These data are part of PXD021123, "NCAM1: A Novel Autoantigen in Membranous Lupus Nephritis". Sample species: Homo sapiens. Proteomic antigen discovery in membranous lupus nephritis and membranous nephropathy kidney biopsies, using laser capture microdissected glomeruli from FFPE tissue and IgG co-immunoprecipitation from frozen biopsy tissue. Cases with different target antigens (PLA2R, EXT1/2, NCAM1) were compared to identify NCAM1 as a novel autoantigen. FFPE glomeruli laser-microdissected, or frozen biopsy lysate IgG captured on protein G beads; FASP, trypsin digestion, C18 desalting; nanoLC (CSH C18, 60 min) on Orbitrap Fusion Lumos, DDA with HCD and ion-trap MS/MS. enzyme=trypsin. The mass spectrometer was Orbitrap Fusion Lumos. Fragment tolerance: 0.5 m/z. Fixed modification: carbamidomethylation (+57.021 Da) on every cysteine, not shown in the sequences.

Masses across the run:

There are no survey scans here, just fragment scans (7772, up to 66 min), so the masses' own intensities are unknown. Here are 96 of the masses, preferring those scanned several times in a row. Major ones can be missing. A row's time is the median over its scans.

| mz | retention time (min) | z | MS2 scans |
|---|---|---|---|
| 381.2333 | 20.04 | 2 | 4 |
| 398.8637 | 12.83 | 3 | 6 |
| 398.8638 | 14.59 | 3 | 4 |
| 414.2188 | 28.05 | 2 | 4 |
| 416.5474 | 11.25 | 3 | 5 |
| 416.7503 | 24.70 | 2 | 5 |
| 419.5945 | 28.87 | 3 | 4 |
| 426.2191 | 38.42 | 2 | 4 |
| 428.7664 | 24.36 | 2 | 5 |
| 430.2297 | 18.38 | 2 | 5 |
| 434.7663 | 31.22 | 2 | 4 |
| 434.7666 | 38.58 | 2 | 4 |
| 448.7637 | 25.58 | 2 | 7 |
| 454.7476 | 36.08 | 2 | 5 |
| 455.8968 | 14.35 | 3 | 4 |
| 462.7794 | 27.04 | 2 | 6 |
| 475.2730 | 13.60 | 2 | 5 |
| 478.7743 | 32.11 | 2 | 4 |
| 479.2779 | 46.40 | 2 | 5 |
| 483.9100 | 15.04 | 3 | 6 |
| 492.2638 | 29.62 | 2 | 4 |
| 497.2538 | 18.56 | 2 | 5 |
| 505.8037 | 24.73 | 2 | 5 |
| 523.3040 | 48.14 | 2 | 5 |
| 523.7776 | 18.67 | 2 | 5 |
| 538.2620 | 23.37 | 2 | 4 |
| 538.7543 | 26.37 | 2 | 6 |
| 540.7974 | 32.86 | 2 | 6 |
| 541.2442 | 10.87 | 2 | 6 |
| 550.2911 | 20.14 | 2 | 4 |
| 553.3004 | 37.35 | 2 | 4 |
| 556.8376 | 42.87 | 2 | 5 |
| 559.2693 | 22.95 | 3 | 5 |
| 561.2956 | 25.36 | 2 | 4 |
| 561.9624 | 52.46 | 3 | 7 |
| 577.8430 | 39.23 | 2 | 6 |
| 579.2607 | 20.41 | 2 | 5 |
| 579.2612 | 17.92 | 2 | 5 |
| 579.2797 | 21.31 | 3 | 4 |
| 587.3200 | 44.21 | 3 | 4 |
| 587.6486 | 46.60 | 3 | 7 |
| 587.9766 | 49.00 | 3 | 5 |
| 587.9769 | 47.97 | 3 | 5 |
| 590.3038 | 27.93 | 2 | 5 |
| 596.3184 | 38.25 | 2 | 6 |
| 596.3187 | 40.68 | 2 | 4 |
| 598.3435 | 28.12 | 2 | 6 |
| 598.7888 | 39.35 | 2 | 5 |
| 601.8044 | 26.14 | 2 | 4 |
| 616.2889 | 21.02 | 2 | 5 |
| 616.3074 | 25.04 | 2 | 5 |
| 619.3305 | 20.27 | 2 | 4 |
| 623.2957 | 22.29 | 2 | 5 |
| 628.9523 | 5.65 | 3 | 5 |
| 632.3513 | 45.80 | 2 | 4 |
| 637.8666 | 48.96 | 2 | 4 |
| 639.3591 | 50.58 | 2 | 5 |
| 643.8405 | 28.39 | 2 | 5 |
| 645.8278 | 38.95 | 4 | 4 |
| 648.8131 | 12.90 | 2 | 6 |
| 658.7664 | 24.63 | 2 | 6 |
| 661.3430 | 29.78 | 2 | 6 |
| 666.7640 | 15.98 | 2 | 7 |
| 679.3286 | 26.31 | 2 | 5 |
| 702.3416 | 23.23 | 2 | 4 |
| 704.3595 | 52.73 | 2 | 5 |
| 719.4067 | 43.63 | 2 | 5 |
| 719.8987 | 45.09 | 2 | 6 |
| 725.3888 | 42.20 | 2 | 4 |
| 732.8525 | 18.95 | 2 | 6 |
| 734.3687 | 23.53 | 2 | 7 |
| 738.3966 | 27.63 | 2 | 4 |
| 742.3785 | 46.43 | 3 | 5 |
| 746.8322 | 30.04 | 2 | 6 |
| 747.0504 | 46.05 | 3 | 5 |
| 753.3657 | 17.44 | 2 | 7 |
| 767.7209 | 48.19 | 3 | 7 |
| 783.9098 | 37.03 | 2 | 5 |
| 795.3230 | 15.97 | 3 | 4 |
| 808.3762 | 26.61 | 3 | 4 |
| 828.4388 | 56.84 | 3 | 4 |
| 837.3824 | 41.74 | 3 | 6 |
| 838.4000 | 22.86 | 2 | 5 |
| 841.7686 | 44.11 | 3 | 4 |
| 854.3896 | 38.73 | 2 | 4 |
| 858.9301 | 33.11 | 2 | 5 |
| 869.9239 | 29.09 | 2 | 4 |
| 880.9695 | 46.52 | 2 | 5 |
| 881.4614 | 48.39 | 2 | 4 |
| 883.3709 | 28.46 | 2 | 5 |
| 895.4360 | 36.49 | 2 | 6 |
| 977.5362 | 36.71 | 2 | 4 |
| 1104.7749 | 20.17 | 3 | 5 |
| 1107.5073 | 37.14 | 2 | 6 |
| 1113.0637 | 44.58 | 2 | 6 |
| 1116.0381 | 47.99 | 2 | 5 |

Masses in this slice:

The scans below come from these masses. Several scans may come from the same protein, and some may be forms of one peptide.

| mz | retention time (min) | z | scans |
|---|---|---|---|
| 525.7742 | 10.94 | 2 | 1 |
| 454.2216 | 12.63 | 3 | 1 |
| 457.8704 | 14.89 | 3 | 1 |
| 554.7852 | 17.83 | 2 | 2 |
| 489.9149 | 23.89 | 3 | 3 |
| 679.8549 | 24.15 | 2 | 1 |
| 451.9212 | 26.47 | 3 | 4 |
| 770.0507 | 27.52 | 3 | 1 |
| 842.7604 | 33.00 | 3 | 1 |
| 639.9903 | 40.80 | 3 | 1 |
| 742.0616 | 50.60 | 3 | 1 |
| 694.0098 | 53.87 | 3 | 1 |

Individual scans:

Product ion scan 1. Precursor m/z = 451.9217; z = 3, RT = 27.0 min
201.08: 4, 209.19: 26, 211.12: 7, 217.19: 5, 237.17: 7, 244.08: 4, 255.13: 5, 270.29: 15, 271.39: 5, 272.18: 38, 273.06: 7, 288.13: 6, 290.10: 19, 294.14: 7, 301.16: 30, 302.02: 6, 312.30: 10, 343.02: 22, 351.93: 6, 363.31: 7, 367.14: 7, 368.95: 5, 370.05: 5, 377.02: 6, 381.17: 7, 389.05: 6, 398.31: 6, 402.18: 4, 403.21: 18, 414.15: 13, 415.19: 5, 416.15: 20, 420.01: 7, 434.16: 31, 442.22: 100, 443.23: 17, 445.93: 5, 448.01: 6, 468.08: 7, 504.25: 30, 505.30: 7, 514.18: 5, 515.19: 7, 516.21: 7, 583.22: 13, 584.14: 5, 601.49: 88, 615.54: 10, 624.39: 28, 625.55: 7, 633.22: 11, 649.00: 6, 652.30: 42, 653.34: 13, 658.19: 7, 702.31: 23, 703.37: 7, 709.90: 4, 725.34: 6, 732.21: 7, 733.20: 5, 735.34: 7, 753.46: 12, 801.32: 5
Assignments:
- y2 +LR, 288.13
- y3 2+ +E, 209.19
- y5 +LA, 601.49
- y5 2+, 301.16
- b4, 442.22
- b7 +PTL, 753.46
- b8 2+ +L, 434.16
- y2-H2O or b5 2+, 270.29
- b4 M+1, 443.23
Sequences that fit:
1) AQQNPTLLAELR [90%]

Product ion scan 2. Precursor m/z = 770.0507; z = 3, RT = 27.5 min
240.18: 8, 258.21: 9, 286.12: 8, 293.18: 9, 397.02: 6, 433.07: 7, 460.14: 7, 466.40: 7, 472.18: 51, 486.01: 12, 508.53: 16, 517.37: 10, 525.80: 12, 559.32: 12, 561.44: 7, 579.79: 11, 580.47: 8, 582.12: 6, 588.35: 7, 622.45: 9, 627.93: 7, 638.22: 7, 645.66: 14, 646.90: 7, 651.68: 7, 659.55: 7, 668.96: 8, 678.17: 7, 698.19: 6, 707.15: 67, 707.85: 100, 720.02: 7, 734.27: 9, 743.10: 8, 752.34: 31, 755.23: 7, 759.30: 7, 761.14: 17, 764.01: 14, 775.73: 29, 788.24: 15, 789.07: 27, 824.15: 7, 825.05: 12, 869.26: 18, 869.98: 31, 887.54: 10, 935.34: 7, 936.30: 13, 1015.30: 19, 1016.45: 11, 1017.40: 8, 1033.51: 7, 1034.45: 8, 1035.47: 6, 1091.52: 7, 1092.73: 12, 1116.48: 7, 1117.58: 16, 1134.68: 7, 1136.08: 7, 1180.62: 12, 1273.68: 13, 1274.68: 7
Assignments:
- y9, 1033.51
- y9 2+, 517.37
- y10 2+ +E, 582.12
- y13 2+ +NDE, 761.14
- b14 2+, 752.34
- y11-H2O, 1273.68
- parent-H2O 3+, 764.01
- y11-H2O M+1, 1274.68
Sequences that fit:
1) TEKAVTASNDEEDLLIAGEFR [70%]

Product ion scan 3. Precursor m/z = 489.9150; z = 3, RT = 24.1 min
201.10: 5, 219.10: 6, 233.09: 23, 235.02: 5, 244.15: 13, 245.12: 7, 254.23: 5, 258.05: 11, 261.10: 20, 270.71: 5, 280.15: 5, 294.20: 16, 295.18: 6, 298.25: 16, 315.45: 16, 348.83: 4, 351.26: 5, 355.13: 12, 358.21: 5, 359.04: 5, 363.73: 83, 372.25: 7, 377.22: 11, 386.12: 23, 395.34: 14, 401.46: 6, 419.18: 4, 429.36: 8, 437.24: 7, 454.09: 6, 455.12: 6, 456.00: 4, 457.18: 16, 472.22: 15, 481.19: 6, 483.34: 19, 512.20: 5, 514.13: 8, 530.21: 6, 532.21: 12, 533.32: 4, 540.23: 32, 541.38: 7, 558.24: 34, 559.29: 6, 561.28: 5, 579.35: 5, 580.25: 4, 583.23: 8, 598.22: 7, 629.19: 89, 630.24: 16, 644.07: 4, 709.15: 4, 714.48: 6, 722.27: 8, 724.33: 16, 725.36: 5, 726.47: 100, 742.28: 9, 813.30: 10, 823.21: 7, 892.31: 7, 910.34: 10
Assignments:
- y2 +PK, 244.15
- y3 +Q, 372.25
- y4 +C, 532.21
- y5 +P, 629.19
- y6 +P, 726.47
- y6 2+, 363.73
- y7 +S, 813.30
- y8 +P, 910.34
- b2 +YP, 261.10
- b3 +P, 358.21
- b4 +V, 457.18
- b5 +T, 558.24
- b7 +PS, 742.28
- y4-H2O, 514.13
- b7-H2O, 724.33
- a2, 233.09
- y3-NH3 or y6-NH3 2+, 355.13
- b5-H2O or b10-H2O 2+, 540.23
- y4 M+1, 533.32
- b5 M+1, 559.29
- y5 M+1, 630.24
- b7-H2O M+1, 725.36
Sequences that fit:
1) YPPVTPSPPCQPK [99%]

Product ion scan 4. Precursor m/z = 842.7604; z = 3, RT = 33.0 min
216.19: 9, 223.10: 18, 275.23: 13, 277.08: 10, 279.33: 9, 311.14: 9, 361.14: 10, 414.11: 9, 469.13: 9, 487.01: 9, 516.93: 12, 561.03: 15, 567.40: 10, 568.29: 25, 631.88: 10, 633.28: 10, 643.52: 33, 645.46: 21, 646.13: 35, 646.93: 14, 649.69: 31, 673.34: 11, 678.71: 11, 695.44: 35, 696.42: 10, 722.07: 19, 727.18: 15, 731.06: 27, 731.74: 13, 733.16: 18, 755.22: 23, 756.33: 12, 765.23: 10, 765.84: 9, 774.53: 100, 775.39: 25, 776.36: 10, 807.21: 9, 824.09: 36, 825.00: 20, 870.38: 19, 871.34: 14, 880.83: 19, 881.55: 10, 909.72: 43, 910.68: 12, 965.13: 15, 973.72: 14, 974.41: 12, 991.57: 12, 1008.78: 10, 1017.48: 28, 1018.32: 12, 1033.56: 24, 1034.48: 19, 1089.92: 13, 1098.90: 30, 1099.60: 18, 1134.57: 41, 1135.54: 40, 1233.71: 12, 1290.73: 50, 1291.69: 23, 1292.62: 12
Assignments: none
Sequences that fit: no reliable match

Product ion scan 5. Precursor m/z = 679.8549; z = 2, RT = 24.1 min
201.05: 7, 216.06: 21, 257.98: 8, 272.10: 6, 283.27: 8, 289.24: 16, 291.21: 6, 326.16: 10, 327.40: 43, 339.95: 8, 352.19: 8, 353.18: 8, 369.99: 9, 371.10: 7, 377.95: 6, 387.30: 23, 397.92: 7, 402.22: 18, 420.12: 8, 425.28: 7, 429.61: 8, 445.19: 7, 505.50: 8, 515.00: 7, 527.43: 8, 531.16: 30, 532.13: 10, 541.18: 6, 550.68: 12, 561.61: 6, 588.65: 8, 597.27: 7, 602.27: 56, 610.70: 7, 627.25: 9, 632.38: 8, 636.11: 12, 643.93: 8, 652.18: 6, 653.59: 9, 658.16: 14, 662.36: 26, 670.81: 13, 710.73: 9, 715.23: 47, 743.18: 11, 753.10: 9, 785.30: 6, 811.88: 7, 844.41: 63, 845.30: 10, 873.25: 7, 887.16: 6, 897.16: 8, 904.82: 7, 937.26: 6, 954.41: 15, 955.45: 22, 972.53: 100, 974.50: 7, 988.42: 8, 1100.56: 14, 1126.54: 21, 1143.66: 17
Assignments:
- y3 +VQR, 402.22
- y4 +E, 531.16
- y5 +A, 602.27
- y6 +L, 715.23
- y8 +TR, 972.53
- b3 +ADA, 257.98
- b4 +E, 387.30
- y8-NH3, 955.45
- b6-NH3, 627.25
- parent-H2O 2+, 670.81
- y4 M+1, 532.13
Sequences that fit:
1) ADAETRLAEVQR [99%]

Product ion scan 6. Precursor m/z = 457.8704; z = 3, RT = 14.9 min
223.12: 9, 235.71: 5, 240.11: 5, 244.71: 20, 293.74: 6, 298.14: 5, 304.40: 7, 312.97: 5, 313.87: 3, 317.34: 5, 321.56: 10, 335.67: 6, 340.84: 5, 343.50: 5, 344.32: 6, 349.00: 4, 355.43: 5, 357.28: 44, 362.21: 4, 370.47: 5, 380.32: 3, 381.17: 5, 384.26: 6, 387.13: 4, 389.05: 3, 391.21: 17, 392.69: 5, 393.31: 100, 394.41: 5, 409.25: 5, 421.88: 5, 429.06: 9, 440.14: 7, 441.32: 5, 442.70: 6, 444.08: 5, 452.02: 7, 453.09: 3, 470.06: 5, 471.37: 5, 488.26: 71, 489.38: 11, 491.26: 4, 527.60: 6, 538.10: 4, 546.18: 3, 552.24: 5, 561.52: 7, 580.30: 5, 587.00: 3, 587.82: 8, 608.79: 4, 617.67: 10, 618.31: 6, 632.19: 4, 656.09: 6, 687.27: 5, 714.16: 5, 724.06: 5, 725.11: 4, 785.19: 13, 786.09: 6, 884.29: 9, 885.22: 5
Assignments:
- b10, 785.19
- b10 2+, 393.31
- b10 M+1, 786.09
Sequences that fit:
1) GPGAGAADGMEEPGR [60%]

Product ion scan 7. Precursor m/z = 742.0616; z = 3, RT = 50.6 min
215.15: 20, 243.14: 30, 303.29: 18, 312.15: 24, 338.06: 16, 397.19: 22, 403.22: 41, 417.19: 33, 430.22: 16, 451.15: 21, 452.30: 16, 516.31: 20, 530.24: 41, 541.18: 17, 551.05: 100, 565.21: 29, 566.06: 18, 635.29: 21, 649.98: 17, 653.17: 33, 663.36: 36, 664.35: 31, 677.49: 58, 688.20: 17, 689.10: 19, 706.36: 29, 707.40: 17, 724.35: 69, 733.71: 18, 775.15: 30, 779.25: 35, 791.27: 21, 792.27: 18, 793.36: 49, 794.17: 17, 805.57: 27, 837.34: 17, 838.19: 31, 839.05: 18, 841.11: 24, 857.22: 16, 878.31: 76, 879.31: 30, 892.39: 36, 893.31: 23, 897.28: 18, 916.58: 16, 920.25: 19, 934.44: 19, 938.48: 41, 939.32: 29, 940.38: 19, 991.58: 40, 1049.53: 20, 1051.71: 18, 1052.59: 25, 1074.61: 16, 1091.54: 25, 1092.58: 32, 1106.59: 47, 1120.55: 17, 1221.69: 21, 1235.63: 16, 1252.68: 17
Assignments:
- y4, 403.22
- y5 +I, 516.31
- y6 +F, 663.36
- y7 +Q, 791.27
- y8 +E, 920.25
- y10 +GN, 1091.54
- y15 2+, 837.34
- b5, 551.05
- b12 2+, 653.17
Sequences that fit:
1) LGEHNIKVLEGNEQFINAAK [90%]

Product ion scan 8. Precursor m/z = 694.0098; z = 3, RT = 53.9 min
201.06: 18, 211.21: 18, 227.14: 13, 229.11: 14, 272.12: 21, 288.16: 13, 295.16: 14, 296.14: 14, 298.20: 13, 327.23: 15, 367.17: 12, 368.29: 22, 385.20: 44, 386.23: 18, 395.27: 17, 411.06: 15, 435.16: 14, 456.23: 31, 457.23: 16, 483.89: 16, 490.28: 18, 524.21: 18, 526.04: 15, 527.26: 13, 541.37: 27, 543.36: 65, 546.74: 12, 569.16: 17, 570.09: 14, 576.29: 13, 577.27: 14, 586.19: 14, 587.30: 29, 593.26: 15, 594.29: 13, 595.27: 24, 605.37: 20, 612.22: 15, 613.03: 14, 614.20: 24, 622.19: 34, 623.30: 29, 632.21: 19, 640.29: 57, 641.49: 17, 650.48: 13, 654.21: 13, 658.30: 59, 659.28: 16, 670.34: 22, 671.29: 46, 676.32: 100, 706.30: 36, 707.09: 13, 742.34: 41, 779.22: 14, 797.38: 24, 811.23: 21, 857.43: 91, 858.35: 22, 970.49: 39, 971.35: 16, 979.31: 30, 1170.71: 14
Assignments:
- b2 +[+42.0106]-PS, 227.14
- b15 2+, 671.29
- b18 2+ +GSH, 811.23
- a3, 296.14
- a4, 395.27
- b14 2+ or y12 2+, 614.20
Sequences that fit:
1) [+42.0106]-PSPVDASSADGGSGLGSHRRK [45%]

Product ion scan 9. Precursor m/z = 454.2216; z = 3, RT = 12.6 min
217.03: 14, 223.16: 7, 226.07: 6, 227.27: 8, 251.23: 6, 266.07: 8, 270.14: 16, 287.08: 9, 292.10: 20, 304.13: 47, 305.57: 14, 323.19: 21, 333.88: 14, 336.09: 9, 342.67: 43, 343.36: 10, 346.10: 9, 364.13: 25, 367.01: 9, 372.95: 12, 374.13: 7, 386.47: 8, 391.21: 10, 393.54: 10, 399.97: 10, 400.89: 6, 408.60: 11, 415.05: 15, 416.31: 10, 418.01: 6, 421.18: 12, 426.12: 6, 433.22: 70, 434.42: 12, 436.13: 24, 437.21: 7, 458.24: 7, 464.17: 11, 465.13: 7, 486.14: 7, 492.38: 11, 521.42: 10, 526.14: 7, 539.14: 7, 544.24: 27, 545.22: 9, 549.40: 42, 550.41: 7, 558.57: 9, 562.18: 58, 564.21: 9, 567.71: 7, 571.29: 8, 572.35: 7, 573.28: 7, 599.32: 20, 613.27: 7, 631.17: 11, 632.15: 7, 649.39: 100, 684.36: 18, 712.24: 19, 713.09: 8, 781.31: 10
Assignments:
- y2 +ER, 304.13
- y3 +E, 433.22
- y4 +E, 562.18
- y5 +S, 649.39
- y10 2+, 567.71
- b2 +II, 227.27
- b3 +H, 364.13
- b4 +G, 421.18
- b5 +A, 492.38
- b6 +G, 549.40
- b7 +Y, 712.24
- y2-NH3, 287.08
- y4-H2O, 544.24
- b3-H2O, 346.10
- y4-H2O M+1, 545.22
- b6 M+1, 550.41
- b7 M+1, 713.09
Sequences that fit:
1) IIHGAGYSEEER [99%]

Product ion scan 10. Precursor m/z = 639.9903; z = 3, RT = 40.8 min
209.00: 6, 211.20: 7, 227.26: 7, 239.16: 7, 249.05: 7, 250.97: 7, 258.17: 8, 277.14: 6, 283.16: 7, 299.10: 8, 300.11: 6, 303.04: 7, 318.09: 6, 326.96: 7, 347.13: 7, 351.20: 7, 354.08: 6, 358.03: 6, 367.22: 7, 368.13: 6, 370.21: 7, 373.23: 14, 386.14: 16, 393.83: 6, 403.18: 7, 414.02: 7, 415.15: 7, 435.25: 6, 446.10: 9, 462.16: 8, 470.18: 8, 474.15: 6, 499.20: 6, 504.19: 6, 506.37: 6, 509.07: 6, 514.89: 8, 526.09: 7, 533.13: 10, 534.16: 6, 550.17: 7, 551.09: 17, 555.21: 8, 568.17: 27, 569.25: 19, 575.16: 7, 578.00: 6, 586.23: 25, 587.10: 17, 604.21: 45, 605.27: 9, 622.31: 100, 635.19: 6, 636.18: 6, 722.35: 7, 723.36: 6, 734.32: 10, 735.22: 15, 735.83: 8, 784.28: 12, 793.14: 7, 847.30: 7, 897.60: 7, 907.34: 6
Assignments: none
Sequences that fit: unassigned

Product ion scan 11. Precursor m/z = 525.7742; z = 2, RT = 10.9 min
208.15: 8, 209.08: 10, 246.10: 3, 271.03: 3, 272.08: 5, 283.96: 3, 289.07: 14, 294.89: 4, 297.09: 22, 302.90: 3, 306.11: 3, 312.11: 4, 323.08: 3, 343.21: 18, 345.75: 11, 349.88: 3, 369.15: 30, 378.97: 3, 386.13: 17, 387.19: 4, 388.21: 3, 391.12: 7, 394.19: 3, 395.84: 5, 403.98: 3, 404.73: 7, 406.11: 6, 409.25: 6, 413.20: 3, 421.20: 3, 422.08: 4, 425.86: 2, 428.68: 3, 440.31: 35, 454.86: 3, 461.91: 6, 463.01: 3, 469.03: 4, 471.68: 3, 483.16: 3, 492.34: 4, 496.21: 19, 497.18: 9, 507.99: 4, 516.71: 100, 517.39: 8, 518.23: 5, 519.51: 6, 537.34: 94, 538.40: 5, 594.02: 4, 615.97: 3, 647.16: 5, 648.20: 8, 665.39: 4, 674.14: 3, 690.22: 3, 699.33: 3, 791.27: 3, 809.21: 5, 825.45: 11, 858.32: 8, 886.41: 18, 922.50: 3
Assignments:
- y2 +VK, 246.10
- y3 +P, 343.21
- y4 +P, 440.31
- y5 +P, 537.34
- y6 +Q, 665.39
- y7 +C, 825.45
- y8 +P, 922.50
- b3 +QPC, 386.13
- b2-H2O, 208.15
- b2-NH3, 209.08
- b3-NH3, 369.15
- b4-H2O, 496.21
- b6-H2O, 690.22
- b8-H2O, 886.41
- parent-H2O 2+, 516.71
- b3 M+1, 387.19
- y5 M+1, 538.40
Sequences that fit:
1) QPCQPPPVK [99%]

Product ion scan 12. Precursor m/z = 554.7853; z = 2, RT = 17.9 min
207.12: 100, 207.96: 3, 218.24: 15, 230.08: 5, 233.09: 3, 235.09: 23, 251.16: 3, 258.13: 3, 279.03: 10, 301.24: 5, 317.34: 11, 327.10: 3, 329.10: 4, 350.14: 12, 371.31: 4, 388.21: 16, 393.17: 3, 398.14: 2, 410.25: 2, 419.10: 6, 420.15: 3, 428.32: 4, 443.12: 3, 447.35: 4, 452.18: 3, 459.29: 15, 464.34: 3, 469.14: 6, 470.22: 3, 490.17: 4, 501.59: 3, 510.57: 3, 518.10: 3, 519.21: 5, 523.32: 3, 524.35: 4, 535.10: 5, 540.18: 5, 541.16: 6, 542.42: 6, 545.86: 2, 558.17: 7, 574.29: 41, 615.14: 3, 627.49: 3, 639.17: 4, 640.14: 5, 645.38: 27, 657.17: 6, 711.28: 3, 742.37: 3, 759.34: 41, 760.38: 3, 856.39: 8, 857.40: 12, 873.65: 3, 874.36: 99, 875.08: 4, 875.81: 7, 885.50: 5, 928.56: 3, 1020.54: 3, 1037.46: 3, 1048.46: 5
Assignments:
- y2 +AK, 218.24
- y3 +V, 317.34
- y4 +A, 388.21
- y8, 874.36
- b2 +SM[+15.9949], 235.09
- y4-NH3, 371.31
- y8-NH3, 857.40
- a2, 207.12
Sequences that fit:
1) SM[+15.9949]AVRCAVAK [75%]

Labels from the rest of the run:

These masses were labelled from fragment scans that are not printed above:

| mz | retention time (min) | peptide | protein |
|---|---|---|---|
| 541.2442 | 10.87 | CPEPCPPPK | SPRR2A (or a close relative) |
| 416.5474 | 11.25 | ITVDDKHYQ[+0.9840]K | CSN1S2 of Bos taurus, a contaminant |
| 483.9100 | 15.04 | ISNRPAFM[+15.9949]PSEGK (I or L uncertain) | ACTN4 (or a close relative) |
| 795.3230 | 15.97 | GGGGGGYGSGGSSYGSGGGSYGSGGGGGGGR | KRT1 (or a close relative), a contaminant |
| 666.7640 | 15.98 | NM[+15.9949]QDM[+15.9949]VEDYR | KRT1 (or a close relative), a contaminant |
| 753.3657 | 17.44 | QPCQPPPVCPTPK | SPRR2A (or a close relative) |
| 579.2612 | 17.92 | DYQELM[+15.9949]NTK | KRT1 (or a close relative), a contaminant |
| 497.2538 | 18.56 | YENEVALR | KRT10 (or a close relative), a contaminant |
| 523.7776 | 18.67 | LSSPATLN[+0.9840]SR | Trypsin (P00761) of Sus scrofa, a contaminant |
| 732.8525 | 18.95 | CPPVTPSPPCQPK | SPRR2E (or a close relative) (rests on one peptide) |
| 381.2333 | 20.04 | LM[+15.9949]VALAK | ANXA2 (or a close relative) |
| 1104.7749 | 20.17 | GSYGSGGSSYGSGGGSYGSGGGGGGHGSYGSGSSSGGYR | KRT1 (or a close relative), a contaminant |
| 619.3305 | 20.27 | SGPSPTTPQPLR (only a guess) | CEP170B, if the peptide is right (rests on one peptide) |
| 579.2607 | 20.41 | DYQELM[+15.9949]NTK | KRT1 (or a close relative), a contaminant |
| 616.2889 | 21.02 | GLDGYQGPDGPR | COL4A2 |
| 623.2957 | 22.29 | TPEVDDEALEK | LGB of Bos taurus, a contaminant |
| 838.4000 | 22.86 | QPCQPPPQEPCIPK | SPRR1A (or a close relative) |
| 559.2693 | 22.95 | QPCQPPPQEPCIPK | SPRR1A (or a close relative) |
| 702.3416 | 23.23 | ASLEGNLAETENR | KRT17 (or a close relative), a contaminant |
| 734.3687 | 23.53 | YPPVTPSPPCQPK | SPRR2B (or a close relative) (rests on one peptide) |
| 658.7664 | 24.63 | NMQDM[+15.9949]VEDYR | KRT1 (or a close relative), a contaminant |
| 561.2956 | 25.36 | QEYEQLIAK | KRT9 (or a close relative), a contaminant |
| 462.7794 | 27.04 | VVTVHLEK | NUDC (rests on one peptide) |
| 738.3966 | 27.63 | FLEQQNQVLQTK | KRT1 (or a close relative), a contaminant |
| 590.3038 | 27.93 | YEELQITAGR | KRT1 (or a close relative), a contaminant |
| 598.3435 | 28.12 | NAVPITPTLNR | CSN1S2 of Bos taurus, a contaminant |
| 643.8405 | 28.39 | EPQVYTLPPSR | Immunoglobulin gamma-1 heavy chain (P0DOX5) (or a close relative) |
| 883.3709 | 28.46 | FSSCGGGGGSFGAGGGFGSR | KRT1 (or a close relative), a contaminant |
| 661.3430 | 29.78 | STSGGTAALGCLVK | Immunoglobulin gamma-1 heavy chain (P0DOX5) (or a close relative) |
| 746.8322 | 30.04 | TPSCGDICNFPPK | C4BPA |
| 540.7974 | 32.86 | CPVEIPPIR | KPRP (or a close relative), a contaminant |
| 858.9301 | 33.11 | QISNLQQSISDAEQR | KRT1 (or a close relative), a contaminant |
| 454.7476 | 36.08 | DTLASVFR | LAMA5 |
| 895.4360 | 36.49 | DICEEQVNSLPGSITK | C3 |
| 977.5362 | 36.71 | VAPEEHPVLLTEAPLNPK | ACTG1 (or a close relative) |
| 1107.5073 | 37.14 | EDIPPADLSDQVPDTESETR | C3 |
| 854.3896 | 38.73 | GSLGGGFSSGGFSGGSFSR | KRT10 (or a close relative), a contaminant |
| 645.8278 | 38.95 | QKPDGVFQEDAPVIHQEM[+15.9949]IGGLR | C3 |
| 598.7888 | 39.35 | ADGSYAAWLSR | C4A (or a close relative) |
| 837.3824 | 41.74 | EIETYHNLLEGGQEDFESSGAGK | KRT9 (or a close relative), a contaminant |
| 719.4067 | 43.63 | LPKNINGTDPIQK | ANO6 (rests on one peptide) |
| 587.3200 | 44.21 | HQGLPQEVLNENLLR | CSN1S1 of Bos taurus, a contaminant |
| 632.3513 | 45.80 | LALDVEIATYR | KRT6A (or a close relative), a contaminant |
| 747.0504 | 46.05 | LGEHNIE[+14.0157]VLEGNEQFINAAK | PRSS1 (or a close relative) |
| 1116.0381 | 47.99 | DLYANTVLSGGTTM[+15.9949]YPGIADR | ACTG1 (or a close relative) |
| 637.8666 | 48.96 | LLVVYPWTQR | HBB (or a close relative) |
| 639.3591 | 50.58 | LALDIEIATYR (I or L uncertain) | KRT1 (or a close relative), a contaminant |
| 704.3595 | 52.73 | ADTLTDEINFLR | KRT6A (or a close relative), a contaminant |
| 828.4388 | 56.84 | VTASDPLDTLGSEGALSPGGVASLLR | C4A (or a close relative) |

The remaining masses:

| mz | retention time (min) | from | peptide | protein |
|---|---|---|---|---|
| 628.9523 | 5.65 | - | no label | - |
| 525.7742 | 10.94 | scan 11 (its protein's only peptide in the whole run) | QPCQPPPVK | SPRR4 (rests on one peptide) |
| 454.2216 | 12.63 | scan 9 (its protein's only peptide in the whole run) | IIHGAGYSEEER | GNA15 (rests on one peptide) |
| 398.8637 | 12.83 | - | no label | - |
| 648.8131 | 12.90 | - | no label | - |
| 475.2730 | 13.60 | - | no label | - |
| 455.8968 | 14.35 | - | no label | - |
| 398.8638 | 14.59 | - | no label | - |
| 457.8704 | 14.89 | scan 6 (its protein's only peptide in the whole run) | GPGAGAADGMEEPGR (uncertain) | SSTR1, if the peptide is right (rests on one peptide) |
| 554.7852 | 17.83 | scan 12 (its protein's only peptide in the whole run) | SM[+15.9949]AVRCAVAK (uncertain) | HEATR5B, if the peptide is right (rests on one peptide) |
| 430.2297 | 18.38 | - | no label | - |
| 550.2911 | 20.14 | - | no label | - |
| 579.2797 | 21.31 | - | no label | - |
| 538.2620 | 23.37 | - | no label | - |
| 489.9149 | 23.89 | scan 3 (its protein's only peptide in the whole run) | YPPVTPSPPCQPK | SPRR2B (or a close relative) (rests on one peptide) |
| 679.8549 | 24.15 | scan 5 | ADAETRLAEVQR | NUMA1 |
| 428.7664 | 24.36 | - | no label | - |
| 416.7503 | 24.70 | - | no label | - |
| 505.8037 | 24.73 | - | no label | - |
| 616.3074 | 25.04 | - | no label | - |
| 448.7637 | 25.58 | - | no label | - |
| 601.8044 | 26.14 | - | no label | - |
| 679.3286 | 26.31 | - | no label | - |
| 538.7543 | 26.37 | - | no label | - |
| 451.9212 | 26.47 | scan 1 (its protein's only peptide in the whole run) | AQQNPTLLAELR | DTNA (or a close relative) (rests on one peptide) |
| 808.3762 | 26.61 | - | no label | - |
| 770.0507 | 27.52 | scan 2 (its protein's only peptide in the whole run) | TEKAVTASNDEEDLLIAGEFR (uncertain) | COBL, if the peptide is right (rests on one peptide) |
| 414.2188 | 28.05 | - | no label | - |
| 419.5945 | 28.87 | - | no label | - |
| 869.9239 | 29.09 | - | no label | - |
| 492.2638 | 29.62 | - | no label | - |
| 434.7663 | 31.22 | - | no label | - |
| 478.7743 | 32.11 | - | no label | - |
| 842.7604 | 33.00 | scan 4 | no label | - |
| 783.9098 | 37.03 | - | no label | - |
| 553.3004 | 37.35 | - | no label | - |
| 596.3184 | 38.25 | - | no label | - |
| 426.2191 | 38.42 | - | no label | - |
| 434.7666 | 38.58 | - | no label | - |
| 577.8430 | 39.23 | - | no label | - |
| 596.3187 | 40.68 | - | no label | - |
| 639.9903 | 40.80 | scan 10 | no label | - |
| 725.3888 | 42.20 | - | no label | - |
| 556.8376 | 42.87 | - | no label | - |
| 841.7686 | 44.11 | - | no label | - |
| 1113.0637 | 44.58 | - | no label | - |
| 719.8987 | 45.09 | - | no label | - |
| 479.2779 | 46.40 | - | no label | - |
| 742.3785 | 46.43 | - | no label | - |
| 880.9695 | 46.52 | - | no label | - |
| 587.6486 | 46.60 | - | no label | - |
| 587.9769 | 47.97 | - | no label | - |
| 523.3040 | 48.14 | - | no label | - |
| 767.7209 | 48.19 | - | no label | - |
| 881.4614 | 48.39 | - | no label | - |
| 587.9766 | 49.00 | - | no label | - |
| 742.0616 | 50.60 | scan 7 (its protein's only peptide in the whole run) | LGEHNIKVLEGNEQFINAAK | PRSS3 (rests on one peptide) |
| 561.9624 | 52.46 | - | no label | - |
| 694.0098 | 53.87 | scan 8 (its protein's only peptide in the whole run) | [+42.0106]-PSPVDASSADGGSGLGSHRRK (only a guess) | SEBOX, if the peptide is right (rests on one peptide) |